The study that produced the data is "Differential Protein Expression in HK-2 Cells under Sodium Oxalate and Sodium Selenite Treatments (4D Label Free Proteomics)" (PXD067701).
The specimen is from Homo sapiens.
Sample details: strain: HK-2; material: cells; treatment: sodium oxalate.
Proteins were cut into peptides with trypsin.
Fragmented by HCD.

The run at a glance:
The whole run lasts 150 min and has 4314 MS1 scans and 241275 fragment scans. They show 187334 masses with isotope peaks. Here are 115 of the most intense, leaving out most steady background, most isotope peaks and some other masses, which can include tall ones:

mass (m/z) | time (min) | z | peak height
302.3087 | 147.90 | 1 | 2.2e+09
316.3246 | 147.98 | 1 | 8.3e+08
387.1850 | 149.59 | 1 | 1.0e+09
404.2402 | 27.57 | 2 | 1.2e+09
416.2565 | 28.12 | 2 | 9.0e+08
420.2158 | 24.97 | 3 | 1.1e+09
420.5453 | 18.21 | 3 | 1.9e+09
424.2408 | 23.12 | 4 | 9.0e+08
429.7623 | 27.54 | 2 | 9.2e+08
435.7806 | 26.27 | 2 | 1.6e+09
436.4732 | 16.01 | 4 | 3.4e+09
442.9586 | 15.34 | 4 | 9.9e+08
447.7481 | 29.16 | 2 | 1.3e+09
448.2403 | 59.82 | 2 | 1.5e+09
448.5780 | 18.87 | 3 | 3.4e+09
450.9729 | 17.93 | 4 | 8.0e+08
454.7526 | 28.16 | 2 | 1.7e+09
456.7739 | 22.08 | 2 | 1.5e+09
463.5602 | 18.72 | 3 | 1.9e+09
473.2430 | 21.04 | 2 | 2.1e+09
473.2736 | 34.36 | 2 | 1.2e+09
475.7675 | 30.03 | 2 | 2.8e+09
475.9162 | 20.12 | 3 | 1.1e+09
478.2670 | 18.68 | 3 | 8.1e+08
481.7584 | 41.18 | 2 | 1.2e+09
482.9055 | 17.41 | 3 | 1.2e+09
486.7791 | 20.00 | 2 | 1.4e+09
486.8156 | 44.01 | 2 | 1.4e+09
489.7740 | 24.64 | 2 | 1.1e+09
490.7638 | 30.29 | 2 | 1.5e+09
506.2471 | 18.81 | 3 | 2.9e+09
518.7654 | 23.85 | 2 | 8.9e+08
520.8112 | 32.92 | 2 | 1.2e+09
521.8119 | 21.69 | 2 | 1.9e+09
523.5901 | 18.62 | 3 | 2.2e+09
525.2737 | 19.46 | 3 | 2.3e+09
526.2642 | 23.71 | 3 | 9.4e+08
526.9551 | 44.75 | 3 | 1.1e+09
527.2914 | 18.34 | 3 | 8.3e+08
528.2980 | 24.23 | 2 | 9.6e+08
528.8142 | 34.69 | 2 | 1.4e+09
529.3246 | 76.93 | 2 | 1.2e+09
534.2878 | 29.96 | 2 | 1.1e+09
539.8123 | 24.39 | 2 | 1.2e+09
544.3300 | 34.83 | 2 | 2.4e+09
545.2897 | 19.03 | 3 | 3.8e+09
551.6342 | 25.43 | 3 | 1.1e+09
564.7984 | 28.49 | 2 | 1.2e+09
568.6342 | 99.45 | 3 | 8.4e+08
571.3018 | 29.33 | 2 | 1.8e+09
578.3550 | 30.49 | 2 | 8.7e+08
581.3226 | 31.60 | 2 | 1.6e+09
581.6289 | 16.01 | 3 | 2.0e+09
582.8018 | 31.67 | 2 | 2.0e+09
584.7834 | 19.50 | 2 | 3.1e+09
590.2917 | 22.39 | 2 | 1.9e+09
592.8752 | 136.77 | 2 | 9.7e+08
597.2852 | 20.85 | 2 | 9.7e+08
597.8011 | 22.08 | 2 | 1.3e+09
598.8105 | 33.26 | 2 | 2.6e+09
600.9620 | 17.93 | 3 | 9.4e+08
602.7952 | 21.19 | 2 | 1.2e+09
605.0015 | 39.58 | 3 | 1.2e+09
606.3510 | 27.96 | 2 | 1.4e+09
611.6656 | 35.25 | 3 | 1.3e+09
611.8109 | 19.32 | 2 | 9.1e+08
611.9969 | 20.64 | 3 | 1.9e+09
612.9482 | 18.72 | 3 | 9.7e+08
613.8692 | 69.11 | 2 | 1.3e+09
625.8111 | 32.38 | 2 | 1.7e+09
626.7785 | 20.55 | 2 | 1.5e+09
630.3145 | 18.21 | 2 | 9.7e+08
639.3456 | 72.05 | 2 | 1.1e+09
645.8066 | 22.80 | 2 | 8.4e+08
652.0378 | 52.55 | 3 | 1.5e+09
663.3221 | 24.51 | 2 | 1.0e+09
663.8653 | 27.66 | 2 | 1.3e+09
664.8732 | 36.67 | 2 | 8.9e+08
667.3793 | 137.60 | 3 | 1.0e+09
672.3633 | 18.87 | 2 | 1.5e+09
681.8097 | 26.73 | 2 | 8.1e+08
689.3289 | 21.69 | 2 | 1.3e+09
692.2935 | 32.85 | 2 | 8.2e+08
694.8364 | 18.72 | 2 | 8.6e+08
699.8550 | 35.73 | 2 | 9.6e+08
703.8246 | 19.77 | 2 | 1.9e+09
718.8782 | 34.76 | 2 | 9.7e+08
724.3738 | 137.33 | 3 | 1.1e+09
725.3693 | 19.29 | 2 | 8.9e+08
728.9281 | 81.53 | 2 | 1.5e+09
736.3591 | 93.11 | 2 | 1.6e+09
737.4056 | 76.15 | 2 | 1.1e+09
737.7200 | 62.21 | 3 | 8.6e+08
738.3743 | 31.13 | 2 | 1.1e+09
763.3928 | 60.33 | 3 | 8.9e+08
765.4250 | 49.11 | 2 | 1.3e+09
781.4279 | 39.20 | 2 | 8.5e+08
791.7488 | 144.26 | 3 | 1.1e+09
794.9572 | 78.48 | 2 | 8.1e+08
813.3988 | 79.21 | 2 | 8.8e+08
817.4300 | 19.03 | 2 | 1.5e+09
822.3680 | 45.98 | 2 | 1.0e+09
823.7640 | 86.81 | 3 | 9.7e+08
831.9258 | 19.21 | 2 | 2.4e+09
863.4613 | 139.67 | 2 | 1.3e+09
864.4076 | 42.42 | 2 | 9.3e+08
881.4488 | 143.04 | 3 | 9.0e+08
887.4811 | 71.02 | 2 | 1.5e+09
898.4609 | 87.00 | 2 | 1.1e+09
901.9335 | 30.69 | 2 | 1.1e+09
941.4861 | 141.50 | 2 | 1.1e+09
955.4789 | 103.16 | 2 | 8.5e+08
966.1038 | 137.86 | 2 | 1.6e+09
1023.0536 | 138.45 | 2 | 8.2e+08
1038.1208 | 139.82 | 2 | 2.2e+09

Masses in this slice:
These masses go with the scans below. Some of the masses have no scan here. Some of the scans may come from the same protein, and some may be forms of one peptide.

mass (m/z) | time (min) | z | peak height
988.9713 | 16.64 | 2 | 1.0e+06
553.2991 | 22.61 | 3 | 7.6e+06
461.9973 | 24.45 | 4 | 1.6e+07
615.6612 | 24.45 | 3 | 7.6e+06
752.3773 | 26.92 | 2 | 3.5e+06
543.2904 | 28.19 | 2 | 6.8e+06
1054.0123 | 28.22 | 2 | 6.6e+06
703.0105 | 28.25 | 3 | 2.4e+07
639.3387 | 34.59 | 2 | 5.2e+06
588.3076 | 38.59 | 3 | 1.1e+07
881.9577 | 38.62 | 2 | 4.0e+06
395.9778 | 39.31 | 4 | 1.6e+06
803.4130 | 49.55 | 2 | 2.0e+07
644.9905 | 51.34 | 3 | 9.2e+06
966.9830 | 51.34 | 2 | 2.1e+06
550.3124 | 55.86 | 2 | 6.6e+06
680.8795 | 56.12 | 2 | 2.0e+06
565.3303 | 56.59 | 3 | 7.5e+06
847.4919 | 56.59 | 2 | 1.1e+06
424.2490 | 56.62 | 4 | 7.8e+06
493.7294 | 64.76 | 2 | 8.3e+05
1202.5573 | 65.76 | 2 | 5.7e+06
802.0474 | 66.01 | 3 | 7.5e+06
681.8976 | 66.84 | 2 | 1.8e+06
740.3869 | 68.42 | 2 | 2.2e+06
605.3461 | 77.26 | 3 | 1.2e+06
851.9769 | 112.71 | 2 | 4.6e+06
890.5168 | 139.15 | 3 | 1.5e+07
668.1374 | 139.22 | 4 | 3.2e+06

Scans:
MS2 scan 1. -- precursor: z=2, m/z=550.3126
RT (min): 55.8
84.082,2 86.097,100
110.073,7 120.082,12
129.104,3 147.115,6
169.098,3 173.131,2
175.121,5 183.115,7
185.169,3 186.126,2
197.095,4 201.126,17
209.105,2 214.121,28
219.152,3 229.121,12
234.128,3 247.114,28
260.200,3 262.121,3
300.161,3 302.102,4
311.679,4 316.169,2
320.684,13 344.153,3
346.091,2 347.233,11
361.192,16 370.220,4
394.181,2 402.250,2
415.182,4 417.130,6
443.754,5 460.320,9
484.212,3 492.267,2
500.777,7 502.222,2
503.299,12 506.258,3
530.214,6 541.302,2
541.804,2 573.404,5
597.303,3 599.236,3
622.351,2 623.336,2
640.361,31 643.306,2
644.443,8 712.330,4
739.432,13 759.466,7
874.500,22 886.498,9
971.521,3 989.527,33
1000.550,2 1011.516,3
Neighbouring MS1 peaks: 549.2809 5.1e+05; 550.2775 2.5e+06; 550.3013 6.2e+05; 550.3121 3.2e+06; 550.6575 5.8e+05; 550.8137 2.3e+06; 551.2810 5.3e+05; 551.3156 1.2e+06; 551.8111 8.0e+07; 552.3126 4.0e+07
Explained peaks:
mz,ion
86.097,L/I immonium
640.361,y5
214.121,b2
361.192,b3
320.684,y5²⁺
739.432,y6
503.299,y4
120.082,F immonium
886.498,y7
110.073,H immonium
500.777,y8²⁺
443.754,y7²⁺
175.121,y1
197.095,b2-NH3
370.220,y6²⁺
311.679,y5-H2O²⁺
262.121,internal NF
234.128,internal NF-CO
541.804,prec-NH3²⁺
186.126,a2
1000.550,y8
622.351,y5-H2O
402.250,y3
623.336,y5-NH3
492.267,y8-NH3²⁺
541.302,prec-H2O²⁺
Putative peptide: VNFVHTNLR
Match probability: 99%

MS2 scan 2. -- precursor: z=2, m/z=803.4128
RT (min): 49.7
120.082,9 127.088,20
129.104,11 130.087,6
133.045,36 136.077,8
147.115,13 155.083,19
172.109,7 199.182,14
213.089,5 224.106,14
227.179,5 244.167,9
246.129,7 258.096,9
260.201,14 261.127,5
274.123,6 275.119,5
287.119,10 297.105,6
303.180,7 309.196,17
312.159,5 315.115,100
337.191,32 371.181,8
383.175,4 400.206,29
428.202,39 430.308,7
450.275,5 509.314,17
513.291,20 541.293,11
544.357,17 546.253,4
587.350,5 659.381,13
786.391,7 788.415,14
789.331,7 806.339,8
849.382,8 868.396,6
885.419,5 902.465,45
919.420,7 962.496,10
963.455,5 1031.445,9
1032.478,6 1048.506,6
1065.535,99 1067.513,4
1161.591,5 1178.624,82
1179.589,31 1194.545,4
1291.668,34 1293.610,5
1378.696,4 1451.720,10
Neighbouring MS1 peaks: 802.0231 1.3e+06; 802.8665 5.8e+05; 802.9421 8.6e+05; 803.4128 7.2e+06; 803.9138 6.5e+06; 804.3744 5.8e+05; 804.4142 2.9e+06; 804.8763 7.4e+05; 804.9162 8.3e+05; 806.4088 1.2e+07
Explained peaks:
mz,ion
315.115,b3
1065.535,y9
1178.624,y10
902.465,y8
428.202,b4
133.045,C(cam) immonium
400.206,a4
513.291,a5
127.088,a2
155.083,b2
544.357,y5
260.201,y2
788.415,y7
199.182,internal II-CO
147.115,y1
659.381,y6
129.104,y1-H2O
541.293,b5
1451.720,y12
287.119,a3
258.096,internal PC(+57.02)
371.181,internal PC(+57.02)I
136.077,Y immonium
430.308,y4
246.129,internal C(+57.02)I-CO
274.123,internal C(+57.02)I
130.087,y1-NH3
1048.506,y9-NH3
297.105,b3-H2O
227.179,internal II
1161.591,y10-NH3
Putative peptide: GPC(+57.02)IIYNEDNGIIK
Match probability: 99%

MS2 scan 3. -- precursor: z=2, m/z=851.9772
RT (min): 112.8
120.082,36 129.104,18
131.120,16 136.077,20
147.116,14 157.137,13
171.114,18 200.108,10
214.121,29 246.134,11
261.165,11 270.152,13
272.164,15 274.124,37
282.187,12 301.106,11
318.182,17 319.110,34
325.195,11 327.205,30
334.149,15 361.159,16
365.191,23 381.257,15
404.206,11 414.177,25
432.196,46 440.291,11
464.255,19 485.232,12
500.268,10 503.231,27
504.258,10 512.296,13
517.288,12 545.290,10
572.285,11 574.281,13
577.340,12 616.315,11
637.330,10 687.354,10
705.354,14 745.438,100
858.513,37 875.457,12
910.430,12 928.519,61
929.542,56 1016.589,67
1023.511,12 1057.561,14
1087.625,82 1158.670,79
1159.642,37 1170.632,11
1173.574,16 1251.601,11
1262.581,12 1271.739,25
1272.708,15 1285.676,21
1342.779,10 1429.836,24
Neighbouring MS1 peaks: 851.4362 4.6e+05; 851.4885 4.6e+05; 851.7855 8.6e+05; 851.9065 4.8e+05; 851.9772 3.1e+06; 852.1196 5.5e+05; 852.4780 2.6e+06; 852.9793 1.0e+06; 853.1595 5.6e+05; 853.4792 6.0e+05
Explained peaks:
mz,ion
745.438,y7
1087.625,y11
1158.670,y12
1016.589,y10
929.542,y9
432.196,b4
274.124,b2
858.513,y8
319.110,internal C(+57.02)SA
327.205,internal ALAA
414.177,b4-H2O
1271.739,y13
1429.836,y15
365.191,y3
464.255,y4
129.104,y1-H2O
361.159,b3
272.164,internal SAL
147.116,y1
512.296,internal PALVM
577.340,y5
246.134,a2
616.315,b6
1342.779,y14
687.354,b7
Putative peptide: IC(+57.02)SALAASALPALVMSK
Match probability: 99%

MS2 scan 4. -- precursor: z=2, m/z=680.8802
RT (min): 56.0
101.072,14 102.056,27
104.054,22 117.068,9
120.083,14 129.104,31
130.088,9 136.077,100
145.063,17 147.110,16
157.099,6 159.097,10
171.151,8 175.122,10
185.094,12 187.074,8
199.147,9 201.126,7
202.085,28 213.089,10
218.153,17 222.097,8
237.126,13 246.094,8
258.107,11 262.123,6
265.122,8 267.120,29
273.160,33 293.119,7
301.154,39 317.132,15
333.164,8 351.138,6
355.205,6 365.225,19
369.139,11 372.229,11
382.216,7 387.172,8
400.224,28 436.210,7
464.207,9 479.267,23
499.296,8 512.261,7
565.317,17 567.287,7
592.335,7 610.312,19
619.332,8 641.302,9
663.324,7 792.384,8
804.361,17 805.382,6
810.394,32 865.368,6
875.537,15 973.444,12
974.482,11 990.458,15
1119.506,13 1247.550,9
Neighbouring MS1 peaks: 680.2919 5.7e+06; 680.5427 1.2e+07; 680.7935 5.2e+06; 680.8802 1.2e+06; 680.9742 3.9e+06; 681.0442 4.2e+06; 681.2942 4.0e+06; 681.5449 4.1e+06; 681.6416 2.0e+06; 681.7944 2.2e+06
Explained peaks:
mz,ion
147.110,y1
875.537,y9
185.094,a2
369.139,b4-H2O
213.089,b2
130.088,y1-NH3
592.335,y6
Putative peptide: DPSSVALVTLGSSK
Match probability: 50%
Could also be: TRQIDKIQC(+57.02)AK (confidence 10%); other (confidence 40%)
Different peptides fit this precursor.

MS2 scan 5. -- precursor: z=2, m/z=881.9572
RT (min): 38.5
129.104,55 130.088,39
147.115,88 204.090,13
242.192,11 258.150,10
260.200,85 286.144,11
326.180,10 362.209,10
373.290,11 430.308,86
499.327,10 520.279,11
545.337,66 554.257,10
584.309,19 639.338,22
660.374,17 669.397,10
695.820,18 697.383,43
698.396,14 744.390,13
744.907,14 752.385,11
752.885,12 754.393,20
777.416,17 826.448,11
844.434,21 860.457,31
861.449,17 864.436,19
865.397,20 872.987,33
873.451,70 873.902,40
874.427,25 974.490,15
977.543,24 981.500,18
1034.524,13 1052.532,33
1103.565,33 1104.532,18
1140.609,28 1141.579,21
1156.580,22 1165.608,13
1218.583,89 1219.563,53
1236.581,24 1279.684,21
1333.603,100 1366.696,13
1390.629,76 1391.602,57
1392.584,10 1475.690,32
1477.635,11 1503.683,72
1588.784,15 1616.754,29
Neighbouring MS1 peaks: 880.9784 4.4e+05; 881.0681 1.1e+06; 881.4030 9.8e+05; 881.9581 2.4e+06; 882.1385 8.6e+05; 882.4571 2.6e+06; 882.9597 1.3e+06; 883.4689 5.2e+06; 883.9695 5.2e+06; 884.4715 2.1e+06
Relative to scan 2, this peptide measures about 157.09 Da heavier. The peaks in common include that scan's y1, y2 and y4.
Explained peaks:
mz,ion
1333.603,b11
1218.583,b10
147.115,y1
430.308,y4
260.200,y2
1390.629,b12
873.451,prec-NH3²⁺
545.337,y5
129.104,y1-H2O
697.383,b6
130.088,y1-NH3
860.457,b7
584.309,b5
695.820,b12²⁺
660.374,y6
1588.784,y14-H2O
974.490,b8
286.144,internal N(+0.98)GI
373.290,y3
242.192,y2-H2O
669.397,a6
Putative peptide: RGPC(+57.02)IIYNEDN(+0.98)GIIK
Match probability: 99%

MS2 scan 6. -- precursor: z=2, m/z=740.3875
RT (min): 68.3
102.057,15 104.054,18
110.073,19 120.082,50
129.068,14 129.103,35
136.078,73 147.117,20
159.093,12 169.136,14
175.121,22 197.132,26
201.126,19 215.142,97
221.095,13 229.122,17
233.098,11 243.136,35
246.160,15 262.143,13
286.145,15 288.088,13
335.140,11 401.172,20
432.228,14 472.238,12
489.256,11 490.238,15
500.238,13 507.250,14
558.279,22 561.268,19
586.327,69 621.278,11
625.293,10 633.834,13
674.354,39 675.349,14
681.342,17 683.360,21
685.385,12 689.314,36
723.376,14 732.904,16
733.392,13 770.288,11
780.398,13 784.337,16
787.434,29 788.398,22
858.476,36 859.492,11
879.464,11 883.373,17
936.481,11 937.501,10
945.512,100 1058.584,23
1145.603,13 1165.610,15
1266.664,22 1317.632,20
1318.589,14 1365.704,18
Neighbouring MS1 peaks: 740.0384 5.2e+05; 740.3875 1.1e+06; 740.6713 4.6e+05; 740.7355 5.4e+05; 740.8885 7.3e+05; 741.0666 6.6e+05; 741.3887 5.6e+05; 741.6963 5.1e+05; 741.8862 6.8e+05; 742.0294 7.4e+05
Explained peaks:
mz,ion
945.512,y9
136.078,Y immonium
674.354,y6
858.476,y8
787.434,y7
1058.584,y10
175.121,y1
788.398,b8-H2O
561.268,y5
246.160,y2
102.057,E immonium
432.228,y4
221.095,b2
335.140,b3
Putative peptide: YGNSLSAILEGEAR
Match probability: 99%

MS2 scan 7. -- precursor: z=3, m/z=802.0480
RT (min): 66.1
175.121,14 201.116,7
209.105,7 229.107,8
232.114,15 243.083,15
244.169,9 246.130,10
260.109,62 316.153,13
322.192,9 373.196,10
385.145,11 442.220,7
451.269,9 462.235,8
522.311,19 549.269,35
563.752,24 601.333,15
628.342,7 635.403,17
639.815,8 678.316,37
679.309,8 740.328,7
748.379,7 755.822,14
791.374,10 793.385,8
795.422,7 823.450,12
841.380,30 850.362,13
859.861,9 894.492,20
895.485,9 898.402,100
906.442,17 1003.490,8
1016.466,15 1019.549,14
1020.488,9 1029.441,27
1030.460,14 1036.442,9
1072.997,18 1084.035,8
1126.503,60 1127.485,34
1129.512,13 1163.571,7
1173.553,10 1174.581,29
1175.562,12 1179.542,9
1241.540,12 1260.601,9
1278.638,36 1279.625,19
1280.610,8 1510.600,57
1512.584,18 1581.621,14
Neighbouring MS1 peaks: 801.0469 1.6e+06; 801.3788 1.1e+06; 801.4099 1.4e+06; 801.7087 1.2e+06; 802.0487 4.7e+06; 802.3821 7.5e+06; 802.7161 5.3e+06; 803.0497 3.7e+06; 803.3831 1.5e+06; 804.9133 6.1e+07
Explained peaks:
mz,ion
898.402,y8
260.109,b2
1126.503,y10
1510.600,y14
678.316,y6
1278.638,b12
549.269,y5
841.380,y7
1029.441,y9
563.752,y10²⁺
894.492,b8
1072.997,y20²⁺
232.114,a2
1016.466,y19²⁺
175.121,y1
755.822,y14²⁺
1581.621,y15
1241.540,y11
823.450,b7
373.196,b3
322.192,internal LHA
451.269,internal SILH
1260.601,b12-H2O
859.861,y16²⁺
639.815,b12²⁺
462.235,y4
209.105,internal HA
1163.571,b11
442.220,b4-H2O
Putative peptide: VC(+57.02)ISILHAPGDDPMGYESSAER
Match probability: 99%

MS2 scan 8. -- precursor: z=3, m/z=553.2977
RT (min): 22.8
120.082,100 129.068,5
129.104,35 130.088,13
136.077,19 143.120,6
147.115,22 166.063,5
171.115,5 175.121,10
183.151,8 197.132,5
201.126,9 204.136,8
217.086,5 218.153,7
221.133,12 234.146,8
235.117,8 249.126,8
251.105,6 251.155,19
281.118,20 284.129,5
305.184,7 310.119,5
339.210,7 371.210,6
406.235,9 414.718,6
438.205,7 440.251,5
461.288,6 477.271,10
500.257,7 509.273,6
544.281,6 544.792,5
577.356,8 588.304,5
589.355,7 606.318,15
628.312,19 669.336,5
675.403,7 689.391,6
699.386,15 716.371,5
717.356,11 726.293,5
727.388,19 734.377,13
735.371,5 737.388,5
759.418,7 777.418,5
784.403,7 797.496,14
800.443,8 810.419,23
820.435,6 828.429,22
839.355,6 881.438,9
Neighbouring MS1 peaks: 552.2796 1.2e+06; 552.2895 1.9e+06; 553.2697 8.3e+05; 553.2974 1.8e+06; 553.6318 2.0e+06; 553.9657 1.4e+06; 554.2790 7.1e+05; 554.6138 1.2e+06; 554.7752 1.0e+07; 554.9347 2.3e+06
Explained peaks:
mz,ion
120.082,F immonium
129.104,y1-H2O
147.115,y1
251.155,b2
606.318,y6
130.088,y1-NH3
734.377,y7
717.356,y7-NH3
477.271,y5
406.235,y4
881.438,y8
234.146,y2
589.355,b5
305.184,y3
759.418,b7-H2O
461.288,b4
777.418,b7
440.251,internal PIQT
716.371,y7-H2O
588.304,y6-H2O
Putative peptide: LHPIQTSFQEATASK
Match probability: 99%

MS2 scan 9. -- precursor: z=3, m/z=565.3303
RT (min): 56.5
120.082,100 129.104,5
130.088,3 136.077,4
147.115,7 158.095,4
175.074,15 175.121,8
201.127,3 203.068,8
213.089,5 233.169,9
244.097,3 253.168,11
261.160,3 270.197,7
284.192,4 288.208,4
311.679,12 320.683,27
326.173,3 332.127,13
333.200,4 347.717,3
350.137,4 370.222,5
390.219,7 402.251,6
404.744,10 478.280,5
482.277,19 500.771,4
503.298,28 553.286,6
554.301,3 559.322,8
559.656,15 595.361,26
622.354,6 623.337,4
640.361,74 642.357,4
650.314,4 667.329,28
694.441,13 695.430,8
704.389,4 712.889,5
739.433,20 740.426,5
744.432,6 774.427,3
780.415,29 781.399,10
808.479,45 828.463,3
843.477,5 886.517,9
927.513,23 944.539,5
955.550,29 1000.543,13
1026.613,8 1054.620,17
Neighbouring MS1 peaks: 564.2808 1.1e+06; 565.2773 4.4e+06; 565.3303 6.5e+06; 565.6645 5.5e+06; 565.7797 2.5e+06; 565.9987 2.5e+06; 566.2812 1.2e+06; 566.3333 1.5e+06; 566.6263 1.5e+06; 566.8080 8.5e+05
Against scan 1, the neutral mass is about 594.36 Da heavier. Recurring here: that scan's y4, y5, y5²⁺, y6, y6²⁺, y7, y8 and y8²⁺. Shifted by that mass: scan 1's b2 to 808.479 (b7 here), b3 to 955.550 (b8 here).
Explained peaks:
mz,ion
120.082,F immonium
640.361,y5
808.479,b7
955.550,b8
503.298,y4
320.683,y5²⁺
595.361,b5
739.433,y6
482.277,b4
1054.620,b9
559.656,prec-NH3³⁺
1000.543,y8
694.441,b6
311.679,y5-H2O²⁺
253.168,b2-NH3
404.744,b7²⁺
886.517,y7
175.121,y1
559.322,prec-H2O³⁺
270.197,b2
402.251,y3
622.354,y5-H2O
213.089,internal PD
478.280,b8²⁺
712.889,y12²⁺
370.222,y6²⁺
288.208,y2
623.337,y5-NH3
500.771,y8²⁺
158.095,y1-NH3
704.389,y12-NH3²⁺
347.717,b6²⁺
326.173,internal PDI
Putative peptide: IRPDIVNFVHTNLR
Match probability: 99%

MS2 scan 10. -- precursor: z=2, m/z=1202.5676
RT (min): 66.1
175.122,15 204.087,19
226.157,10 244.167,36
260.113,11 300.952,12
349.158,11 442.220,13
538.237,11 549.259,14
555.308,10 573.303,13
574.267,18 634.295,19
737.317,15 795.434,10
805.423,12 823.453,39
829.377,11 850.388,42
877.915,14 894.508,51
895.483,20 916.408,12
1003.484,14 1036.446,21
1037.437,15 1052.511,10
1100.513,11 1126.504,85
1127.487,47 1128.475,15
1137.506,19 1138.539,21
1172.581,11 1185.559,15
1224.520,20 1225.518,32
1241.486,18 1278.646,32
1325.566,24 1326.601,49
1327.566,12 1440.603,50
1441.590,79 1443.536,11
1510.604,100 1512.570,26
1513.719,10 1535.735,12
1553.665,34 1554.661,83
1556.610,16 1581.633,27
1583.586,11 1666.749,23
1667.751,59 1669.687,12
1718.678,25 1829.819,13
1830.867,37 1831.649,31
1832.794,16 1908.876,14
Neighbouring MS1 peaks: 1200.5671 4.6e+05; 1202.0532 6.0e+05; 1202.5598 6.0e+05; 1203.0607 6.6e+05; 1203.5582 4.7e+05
Same neutral mass as scan 7, at another charge and at about the same time. The peaks in common include that scan's b7, y1, y5, y10, y14 and y15.
Explained peaks:
mz,ion
1510.604,y14
1126.504,y10
823.453,b7
1581.633,y15
1718.678,y16
1241.486,y11
175.122,y1
549.259,y5
573.303,b5
442.220,b4-H2O
805.423,b7-H2O
916.408,y17²⁺
Putative peptide: VC(+57.02)ISILHAPGDDPMGYESSAER
Match probability: 90%

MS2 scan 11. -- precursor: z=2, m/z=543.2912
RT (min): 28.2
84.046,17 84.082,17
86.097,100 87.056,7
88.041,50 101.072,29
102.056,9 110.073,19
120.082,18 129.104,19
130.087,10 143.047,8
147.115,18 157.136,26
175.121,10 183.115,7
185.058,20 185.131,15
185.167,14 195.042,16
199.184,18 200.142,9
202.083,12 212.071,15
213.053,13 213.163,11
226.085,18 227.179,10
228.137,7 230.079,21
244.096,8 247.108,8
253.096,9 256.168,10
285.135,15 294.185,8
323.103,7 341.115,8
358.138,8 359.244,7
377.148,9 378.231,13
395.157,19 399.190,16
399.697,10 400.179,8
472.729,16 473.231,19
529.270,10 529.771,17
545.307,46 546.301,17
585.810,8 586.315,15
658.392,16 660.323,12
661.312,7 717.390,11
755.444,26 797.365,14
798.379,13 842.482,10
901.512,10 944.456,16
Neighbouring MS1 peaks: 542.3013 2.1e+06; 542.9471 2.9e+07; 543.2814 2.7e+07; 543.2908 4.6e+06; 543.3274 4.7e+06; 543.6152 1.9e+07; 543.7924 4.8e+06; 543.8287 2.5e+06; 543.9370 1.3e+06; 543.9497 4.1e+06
Explained peaks:
mz,ion
86.097,L/I immonium
545.307,y5
755.444,y7
226.085,b2-H2O
84.046,E-H2O immonium
658.392,y6
798.379,b8
378.231,y7²⁺
842.482,y8
175.121,y1
102.056,a1
244.096,b2
359.244,y3
87.056,N immonium
Putative peptide: ENSPLGEALR
Match probability: 99%

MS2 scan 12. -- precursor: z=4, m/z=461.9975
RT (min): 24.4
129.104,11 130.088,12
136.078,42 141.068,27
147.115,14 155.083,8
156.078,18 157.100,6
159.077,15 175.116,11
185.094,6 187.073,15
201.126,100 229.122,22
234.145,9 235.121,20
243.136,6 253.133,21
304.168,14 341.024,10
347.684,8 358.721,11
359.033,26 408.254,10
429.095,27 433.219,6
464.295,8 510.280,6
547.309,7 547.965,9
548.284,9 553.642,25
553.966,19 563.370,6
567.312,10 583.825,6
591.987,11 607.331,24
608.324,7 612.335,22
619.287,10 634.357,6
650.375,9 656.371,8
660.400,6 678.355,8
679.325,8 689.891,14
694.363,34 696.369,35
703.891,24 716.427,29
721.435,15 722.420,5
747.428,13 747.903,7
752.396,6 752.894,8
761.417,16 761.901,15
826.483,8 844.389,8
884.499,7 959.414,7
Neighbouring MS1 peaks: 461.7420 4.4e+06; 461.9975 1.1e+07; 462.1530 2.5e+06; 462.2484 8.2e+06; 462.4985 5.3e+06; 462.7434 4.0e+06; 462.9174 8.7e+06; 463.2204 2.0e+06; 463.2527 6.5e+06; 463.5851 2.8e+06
Explained peaks:
mz,ion
716.427,y6
553.642,y14³⁺
253.133,y2
235.121,y2-H2O
156.078,y1
187.073,b2
159.077,a2
358.721,y6²⁺
591.987,y15³⁺
619.287,b5
408.254,y7²⁺
678.355,y12²⁺
747.903,y13-NH3²⁺
Putative peptide: ADFREPNAEVPRPIPH
Match probability: 90%

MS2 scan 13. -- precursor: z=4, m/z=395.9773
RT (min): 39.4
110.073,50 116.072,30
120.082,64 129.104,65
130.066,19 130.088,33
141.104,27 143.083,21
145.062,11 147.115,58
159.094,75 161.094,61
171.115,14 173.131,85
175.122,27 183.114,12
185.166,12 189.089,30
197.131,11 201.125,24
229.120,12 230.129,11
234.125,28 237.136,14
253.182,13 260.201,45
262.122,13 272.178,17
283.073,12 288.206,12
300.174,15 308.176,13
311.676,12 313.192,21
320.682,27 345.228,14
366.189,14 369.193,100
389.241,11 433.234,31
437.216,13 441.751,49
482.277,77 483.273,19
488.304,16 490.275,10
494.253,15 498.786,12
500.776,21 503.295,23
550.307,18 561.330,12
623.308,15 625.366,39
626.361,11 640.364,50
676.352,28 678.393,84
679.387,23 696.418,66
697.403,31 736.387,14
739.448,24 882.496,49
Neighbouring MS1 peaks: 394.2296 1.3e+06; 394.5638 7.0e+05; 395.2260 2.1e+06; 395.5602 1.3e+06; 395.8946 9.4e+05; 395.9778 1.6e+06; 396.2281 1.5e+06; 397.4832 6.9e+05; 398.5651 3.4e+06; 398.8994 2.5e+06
Compared with scan 9, the neutral mass is about 113.09 Da lighter. Shared peaks include that scan's y1, y2, y4, y5, y5²⁺ and y8²⁺. Shifted by that mass: scan 9's b4 to 369.193 (b3 here), b5 to 482.277 (b4 here).
Explained peaks:
mz,ion
369.193,b3
482.277,b4
120.082,F immonium
110.073,H immonium
640.364,y5
175.122,y1
320.682,y5²⁺
503.295,y4
500.776,y8²⁺
550.307,y9²⁺
237.136,b2-NH3
288.206,y2
311.676,y5-H2O²⁺
Putative peptide: RPDIVNFVHTNLR
Match probability: 99%

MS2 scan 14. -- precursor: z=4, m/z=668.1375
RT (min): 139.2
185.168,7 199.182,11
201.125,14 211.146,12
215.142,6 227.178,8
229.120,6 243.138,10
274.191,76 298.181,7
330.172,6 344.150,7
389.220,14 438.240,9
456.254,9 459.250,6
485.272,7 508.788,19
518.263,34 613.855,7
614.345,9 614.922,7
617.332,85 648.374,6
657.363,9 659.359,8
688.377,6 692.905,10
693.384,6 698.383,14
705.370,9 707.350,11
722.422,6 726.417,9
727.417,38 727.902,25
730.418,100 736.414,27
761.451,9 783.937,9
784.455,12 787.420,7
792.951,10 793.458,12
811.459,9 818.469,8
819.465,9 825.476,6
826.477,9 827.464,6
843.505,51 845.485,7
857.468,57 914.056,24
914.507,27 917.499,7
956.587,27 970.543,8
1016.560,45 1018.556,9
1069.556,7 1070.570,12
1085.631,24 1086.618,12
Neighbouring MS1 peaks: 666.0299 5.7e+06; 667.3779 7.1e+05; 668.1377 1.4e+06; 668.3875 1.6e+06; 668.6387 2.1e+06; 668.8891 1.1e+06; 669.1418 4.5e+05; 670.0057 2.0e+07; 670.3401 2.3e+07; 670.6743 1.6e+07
Explained peaks:
mz,ion
730.418,y6
617.332,y5
274.191,y2
857.468,b16²⁺
843.505,y7
1016.560,b9
518.263,y4
736.414,b14²⁺
956.587,y8
727.902,b14-NH3²⁺
1085.631,y9
508.788,b9²⁺
389.220,y3
201.125,internal LS
211.146,internal PL
793.458,b15²⁺ isotope
707.350,b6
199.182,internal LI-CO
792.951,b15²⁺
243.138,internal IE
826.477,y7-NH3
783.937,b15-H2O²⁺
438.240,b4-NH3
657.363,b12²⁺
659.359,internal PHDPLV
970.543,b18²⁺
818.469,y15-H2O²⁺
227.178,internal LI
917.499,b8
344.150,internal VED
298.181,internal PLS
613.855,b11²⁺
229.120,internal VE
215.142,internal IE-CO
330.172,internal SIE
648.374,b12-H2O²⁺
459.250,b8²⁺
722.422,y13²⁺
Putative peptide: TKQPHDPLVPLSASIELILVEDVR
Match probability: 99%

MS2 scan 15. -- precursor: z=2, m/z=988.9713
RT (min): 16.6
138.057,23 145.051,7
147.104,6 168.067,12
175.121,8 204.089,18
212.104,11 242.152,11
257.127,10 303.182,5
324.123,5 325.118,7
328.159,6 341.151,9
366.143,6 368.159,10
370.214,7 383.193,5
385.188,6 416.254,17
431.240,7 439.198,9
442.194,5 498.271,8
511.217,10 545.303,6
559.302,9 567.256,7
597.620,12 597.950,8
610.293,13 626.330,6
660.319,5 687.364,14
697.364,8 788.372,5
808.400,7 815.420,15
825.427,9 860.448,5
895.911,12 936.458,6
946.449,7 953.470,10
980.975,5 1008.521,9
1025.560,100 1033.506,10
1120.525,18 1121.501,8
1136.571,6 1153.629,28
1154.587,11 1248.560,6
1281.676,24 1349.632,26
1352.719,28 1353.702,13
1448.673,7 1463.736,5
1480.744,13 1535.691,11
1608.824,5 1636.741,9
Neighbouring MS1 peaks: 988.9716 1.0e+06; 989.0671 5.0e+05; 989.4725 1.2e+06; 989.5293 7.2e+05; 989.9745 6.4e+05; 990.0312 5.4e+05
Explained peaks:
mz,ion
1349.632,y13
1120.525,y11
416.254,y4
610.293,b6-H2O
1535.691,y15
212.104,b2
511.217,b5-H2O
341.151,b3
1636.741,y16
946.449,y9
1448.673,y14
1248.560,y12
545.303,y5
660.319,y6
442.194,b4
788.372,y7
324.123,b3-NH3
Putative peptide: NPETSVTQSSSAQDEPATK
Match probability: 99%
Probably mixed in: LQQQQAQQPLQQQQQR [z=2] - y1 175.121, b2 242.152, y3 431.240, b4 498.271, b5 626.330, b6 697.364, b7 825.427, y10 1281.676, y13 1608.824

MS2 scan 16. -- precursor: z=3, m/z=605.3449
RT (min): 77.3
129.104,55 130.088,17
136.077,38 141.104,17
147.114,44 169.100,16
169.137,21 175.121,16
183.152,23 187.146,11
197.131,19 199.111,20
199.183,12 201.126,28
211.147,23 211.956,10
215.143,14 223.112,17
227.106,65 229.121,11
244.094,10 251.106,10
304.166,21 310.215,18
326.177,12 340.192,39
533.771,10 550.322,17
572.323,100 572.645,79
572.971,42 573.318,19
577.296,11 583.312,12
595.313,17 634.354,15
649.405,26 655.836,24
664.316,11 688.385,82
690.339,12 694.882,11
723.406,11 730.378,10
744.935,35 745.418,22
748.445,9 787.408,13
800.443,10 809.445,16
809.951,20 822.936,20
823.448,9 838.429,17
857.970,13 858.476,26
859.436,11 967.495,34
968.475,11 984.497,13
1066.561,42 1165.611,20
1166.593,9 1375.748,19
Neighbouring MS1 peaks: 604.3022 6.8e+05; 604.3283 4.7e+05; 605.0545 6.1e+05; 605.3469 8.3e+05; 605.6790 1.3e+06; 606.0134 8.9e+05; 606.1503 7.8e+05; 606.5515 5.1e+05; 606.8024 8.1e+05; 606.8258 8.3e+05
Explained peaks:
mz,ion
688.385,y12²⁺
129.104,y1-H2O
147.114,y1
1066.561,y9
136.077,Y immonium
744.935,y13²⁺
967.495,y8
649.405,b6
169.137,a2
809.951,y14²⁺ isotope
1165.611,y10
197.131,b2
1375.748,y12
310.215,internal PLV
838.429,y7
130.088,y1-NH3
595.313,y5
809.445,y14²⁺
857.970,y15²⁺
583.312,y10²⁺
326.177,b3
577.296,y5-H2O
723.406,y6
533.771,y9²⁺
800.443,y14-H2O²⁺
Putative peptide: VPELPLVVEDKVEGYK
Match probability: 99%

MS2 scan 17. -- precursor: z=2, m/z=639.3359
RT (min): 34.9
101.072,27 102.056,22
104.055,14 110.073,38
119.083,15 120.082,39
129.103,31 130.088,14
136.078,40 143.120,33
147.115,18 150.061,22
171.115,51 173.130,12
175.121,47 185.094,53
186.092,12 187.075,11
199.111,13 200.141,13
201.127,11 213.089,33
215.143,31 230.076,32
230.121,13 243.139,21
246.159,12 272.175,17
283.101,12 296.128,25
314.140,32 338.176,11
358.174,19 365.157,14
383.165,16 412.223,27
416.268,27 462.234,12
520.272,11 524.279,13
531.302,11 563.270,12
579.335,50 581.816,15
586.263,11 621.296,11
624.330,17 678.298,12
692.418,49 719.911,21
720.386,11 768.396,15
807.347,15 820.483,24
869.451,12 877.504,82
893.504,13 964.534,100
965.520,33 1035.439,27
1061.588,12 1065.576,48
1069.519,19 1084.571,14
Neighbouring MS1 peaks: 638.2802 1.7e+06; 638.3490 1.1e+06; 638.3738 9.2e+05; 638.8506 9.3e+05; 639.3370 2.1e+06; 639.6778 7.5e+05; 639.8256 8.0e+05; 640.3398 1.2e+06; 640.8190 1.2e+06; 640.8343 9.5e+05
Explained peaks:
mz,ion
964.534,y9
877.504,y8
185.094,a2
171.115,internal GL
579.335,y5
692.418,y6
1065.576,y10
175.121,y1
136.078,Y immonium
143.120,internal GL-CO
213.089,b2
314.140,b3
416.268,y4
101.072,Q immonium
296.128,b3-H2O
820.483,y7
383.165,b4-H2O
581.816,y11²⁺
199.111,internal PT
246.159,y2
586.263,b6
Putative peptide: DPTSGQLYGLAR
Match probability: 99%

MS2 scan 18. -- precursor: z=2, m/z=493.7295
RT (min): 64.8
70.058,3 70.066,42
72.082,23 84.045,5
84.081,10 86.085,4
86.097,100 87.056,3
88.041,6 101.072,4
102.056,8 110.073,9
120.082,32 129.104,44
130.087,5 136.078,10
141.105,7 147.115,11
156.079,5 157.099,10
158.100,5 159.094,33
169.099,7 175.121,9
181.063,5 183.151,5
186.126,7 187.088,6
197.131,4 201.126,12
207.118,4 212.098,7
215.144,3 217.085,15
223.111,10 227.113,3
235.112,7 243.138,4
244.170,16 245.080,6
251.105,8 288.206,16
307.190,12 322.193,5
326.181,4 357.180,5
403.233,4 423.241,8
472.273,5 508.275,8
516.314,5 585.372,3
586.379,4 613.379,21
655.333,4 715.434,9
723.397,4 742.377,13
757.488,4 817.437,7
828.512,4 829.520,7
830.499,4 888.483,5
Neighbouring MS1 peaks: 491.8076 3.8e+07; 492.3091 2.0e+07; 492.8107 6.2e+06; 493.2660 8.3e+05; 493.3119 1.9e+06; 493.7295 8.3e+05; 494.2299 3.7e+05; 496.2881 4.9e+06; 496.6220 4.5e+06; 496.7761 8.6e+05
Explained peaks:
mz,ion
159.094,W immonium
120.082,F immonium
217.085,a2
742.377,y5
175.121,y1
102.056,E immonium
508.275,y3
245.080,b2
88.041,a1
84.045,E-H2O immonium
322.193,y2
655.333,y4
Putative peptide: DESFWFR
Match probability: 65%
Could also be: other (confidence 35%)

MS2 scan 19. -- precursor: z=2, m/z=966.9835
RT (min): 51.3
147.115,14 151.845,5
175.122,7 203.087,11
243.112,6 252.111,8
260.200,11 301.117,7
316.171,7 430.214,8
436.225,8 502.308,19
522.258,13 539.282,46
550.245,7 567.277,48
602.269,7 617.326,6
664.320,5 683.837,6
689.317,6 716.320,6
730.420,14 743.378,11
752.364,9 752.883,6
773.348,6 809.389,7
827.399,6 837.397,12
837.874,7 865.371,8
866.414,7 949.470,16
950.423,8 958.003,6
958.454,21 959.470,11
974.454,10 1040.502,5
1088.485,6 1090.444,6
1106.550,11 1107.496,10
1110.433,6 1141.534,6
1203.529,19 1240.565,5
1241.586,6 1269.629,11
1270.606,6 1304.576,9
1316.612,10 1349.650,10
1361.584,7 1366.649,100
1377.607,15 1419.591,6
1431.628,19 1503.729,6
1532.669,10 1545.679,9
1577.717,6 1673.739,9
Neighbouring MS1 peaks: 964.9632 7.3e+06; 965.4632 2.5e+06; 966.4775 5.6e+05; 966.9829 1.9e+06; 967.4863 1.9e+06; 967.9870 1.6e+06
Explained peaks:
mz,ion
1366.649,y11
567.277,b5
958.454,prec-NH3²⁺
1431.628,b12
502.308,y4
1203.529,b10
147.115,y1
730.420,y6
1106.550,y9
959.470,y8
260.200,y2
203.087,b2
1269.629,y10
1316.612,b11
1349.650,y11-NH3
974.454,b8
1545.679,b13
752.364,y12²⁺
1673.739,b14
430.214,b4
252.111,internal NH
602.269,b10²⁺
316.171,b3
809.389,y13²⁺
550.245,b5-NH3
617.326,y5
773.348,b13²⁺
1503.729,y12
716.320,b12²⁺
1088.485,b9
827.399,b7
243.112,internal NQ
683.837,y11²⁺
664.320,b6
Putative peptide: MALNHPYFNDLDNQIK
Match probability: 99%

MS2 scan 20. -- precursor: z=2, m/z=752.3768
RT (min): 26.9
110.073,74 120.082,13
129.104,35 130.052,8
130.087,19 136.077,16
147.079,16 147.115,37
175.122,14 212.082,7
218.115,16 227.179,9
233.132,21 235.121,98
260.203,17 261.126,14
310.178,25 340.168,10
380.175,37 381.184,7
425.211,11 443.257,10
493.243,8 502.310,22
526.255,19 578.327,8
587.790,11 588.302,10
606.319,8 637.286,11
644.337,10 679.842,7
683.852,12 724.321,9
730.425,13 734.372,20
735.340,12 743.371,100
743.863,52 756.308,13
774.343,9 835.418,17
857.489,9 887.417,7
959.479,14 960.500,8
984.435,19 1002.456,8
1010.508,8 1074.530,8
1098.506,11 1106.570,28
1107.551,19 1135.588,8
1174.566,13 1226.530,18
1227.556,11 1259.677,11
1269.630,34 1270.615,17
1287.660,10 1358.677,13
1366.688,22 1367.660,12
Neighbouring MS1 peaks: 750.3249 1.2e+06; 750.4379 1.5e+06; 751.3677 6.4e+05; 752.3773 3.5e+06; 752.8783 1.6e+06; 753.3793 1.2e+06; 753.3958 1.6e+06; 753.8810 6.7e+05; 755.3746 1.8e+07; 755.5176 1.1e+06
Relative to scan 19, the neutral mass is about 429.21 Da lighter. The peaks in common include that scan's y1, y2, y4, y6, y8, y9, y10 and y11²⁺. Shifted by that mass: scan 19's b11 to 887.417 (b7 here).
Explained peaks:
mz,ion
743.371,prec-H2O²⁺
235.121,b2
110.073,H immonium
743.863,prec-NH3²⁺
147.115,y1
380.175,b3-H2O
129.104,y1-H2O
1269.630,y10
1106.570,y9
1366.688,y11
502.310,y4
233.132,internal PY-CO
130.087,y1-NH3
984.435,b8-H2O
1226.530,b10-H2O
260.203,y2
136.077,Y immonium
261.126,internal PY
959.479,y8
120.082,F immonium
730.425,y6
683.852,y11²⁺
774.343,b6
1002.456,b8
887.417,b7
Putative peptide: HPYFNDLDNQIK
Match probability: 90%

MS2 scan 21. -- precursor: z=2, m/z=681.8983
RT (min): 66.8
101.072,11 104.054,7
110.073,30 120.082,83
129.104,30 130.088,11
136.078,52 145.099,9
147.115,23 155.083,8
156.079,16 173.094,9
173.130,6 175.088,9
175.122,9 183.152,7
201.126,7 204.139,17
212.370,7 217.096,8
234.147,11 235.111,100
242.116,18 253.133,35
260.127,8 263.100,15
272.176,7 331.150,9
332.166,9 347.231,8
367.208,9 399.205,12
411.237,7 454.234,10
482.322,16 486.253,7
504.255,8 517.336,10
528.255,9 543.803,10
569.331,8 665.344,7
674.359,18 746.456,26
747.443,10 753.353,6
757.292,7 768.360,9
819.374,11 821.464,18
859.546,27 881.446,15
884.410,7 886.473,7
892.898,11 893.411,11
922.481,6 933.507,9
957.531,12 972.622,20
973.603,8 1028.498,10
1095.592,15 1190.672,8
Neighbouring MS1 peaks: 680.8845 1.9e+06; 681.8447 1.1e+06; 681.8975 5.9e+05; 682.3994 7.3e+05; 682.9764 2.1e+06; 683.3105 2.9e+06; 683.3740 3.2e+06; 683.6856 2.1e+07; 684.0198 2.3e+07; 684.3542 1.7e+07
Explained peaks:
mz,ion
129.104,y1-H2O
859.546,y8
746.456,y7
147.115,y1
972.622,y9
242.116,b3-H2O
130.088,y1-NH3
234.147,y2
101.072,Q immonium
517.336,y5
173.094,b2
145.099,a2
260.127,b3
347.231,y3
1190.672,y11
504.255,b5
155.083,b2-H2O
104.054,M immonium
Putative peptide: ATSMLITQGLISK
Match probability: 99%

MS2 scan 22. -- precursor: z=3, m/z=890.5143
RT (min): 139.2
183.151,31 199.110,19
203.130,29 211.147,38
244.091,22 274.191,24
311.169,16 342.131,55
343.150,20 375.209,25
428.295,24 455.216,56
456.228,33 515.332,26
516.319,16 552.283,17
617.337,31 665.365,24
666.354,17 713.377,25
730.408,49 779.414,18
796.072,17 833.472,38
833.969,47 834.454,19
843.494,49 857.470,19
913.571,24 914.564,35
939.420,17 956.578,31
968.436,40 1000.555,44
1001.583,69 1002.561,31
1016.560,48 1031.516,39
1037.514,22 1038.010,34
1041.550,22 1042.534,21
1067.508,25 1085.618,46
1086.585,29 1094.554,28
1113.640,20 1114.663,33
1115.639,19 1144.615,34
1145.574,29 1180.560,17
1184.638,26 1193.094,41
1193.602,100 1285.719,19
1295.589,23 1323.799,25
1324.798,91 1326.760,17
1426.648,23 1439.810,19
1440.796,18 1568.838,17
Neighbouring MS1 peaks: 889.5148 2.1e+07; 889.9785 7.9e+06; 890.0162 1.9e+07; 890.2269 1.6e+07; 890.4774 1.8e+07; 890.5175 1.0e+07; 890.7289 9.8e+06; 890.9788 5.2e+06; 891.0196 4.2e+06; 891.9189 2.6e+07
The same neutral mass as scan 14, in a different charge state and at about the same time. Shared peaks include scan 14's b9, b16²⁺, y2, y5, y6, y7, y8 and y9.
Explained peaks:
mz,ion
730.408,y6
843.494,y7
1016.560,b9
1085.618,y9
617.337,y5
956.578,y8
713.377,y6-NH3
274.191,y2
1285.719,y11
857.470,b16²⁺
Putative peptide: TKQPHDPLVPLSASIELILVEDVR
Match probability: 90%

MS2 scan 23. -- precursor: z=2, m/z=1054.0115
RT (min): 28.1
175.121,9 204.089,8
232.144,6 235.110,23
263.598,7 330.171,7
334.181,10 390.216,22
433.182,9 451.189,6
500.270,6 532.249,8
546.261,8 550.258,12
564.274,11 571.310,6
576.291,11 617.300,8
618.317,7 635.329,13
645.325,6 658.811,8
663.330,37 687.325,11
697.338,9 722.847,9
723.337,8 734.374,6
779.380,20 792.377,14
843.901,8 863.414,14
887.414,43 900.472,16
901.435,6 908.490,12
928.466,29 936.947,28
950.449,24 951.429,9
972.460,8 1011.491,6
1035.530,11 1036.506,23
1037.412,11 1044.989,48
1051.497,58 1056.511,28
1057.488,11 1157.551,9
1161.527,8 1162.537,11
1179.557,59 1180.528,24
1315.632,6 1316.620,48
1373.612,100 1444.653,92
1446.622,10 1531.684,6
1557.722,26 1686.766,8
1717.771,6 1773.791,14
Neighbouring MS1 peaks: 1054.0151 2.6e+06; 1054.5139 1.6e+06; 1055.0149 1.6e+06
Explained peaks:
mz,ion
1373.612,y13
1444.653,b14
1179.557,y11
1051.497,y10
1316.620,y12
1044.989,prec-H2O²⁺
887.414,y17²⁺
663.330,b6
928.466,b9
936.947,y18²⁺
1056.511,b10
1557.722,y15
950.449,y9
235.110,b2
390.216,y4
779.380,y15²⁺
1773.791,y17
792.377,y7
863.414,y8
550.258,b5
576.291,y5
687.325,y13²⁺
1162.537,y11-NH3
334.181,b3
722.847,b14²⁺
1157.551,b11
175.121,y1
972.460,y19²⁺
532.249,b5-H2O
1686.766,y16
843.901,y16²⁺
1161.527,y11-H2O
658.811,y12²⁺
330.171,internal SEL
1717.771,b16
1531.684,b15
232.144,y2
734.374,b7
645.325,b6-H2O
1315.632,b13
Putative peptide: YAVSELAGHQTSAESWGTGR
Match probability: 99%

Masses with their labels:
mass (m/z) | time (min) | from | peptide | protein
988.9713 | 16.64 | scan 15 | NPETSVTQSSSAQDEPATK | CWC22
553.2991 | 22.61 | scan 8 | LHPIQTSFQEATASK | NUP210
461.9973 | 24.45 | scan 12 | ADFREPNAEVPRPIPH | OCIAD1
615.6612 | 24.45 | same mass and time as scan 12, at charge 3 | ADFREPNAEVPRPIPH | OCIAD1
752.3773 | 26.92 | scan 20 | HPYFNDLDNQIK | CDK1
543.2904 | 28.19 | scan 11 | ENSPLGEALR | OCIAD1
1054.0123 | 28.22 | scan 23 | YAVSELAGHQTSAESWGTGR | RPL4
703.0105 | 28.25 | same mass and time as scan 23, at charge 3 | YAVSELAGHQTSAESWGTGR | RPL4
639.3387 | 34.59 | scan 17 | DPTSGQLYGLAR | NUP210
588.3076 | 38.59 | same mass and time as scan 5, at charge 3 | RGPC(+57.02)IIYNEDN(+0.98)GIIK | RPL4
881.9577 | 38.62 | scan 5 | RGPC(+57.02)IIYNEDN(+0.98)GIIK | RPL4
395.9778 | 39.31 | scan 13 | RPDIVNFVHTNLR | RPL4
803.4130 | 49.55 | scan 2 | GPC(+57.02)IIYNEDNGIIK | RPL4
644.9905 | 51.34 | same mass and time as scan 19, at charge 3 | MALNHPYFNDLDNQIK | CDK1
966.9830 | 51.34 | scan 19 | MALNHPYFNDLDNQIK | CDK1
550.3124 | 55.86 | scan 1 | VNFVHTNLR | RPL4
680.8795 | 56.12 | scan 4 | DPSSVALVTLGSSK (uncertain) | NUP210, if the peptide is right
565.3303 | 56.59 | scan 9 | IRPDIVNFVHTNLR | RPL4
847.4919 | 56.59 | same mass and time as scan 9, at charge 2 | IRPDIVNFVHTNLR | RPL4
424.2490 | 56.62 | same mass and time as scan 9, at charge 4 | IRPDIVNFVHTNLR | RPL4
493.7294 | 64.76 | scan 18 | DESFWFR (uncertain) | OCIAD1, if the peptide is right
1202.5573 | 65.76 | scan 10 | VC(+57.02)ISILHAPGDDPMGYESSAER | UBE2G2
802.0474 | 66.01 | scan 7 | VC(+57.02)ISILHAPGDDPMGYESSAER | UBE2G2
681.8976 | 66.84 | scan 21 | ATSMLITQGLISK | OCIAD1
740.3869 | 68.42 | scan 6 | YGNSLSAILEGEAR | OSBPL8
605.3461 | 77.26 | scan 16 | VPELPLVVEDKVEGYK | RPL4
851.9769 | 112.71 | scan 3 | IC(+57.02)SALAASALPALVMSK | RPL4
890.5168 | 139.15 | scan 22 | TKQPHDPLVPLSASIELILVEDVR | NUP210
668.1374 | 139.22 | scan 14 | TKQPHDPLVPLSASIELILVEDVR | NUP210

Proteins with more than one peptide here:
- Scans 1, 2, 3, 5, 9, 13, 16 and 23: 8 peptides of Large ribosomal subunit protein uL4 (RPL4, P36578). These scans cover residues 32-45, 52-71, 124-140, 147-162 and 205-219 of its 427 residues.
- Scans 8, 14, 17 and 22: 3 peptides of Nuclear pore membrane glycoprotein 210 (NUP210, Q8TEM1). These scans cover residues 873-896, 1261-1272 and 1562-1576 of its 1887 residues. Scan 4 may belong here too.
- Scans 11, 12 and 21: 3 peptides of OCIA domain-containing protein 1 (OCIAD1, Q9NX40). These scans cover residues 5-20, 52-64 and 106-115 of its 245 residues. Scan 18 may belong here too.
- Scans 19 and 20: 2 peptides of Cyclin-dependent kinase 1 (CDK1, P06493). These scans cover residues 280-295 of its 297 residues.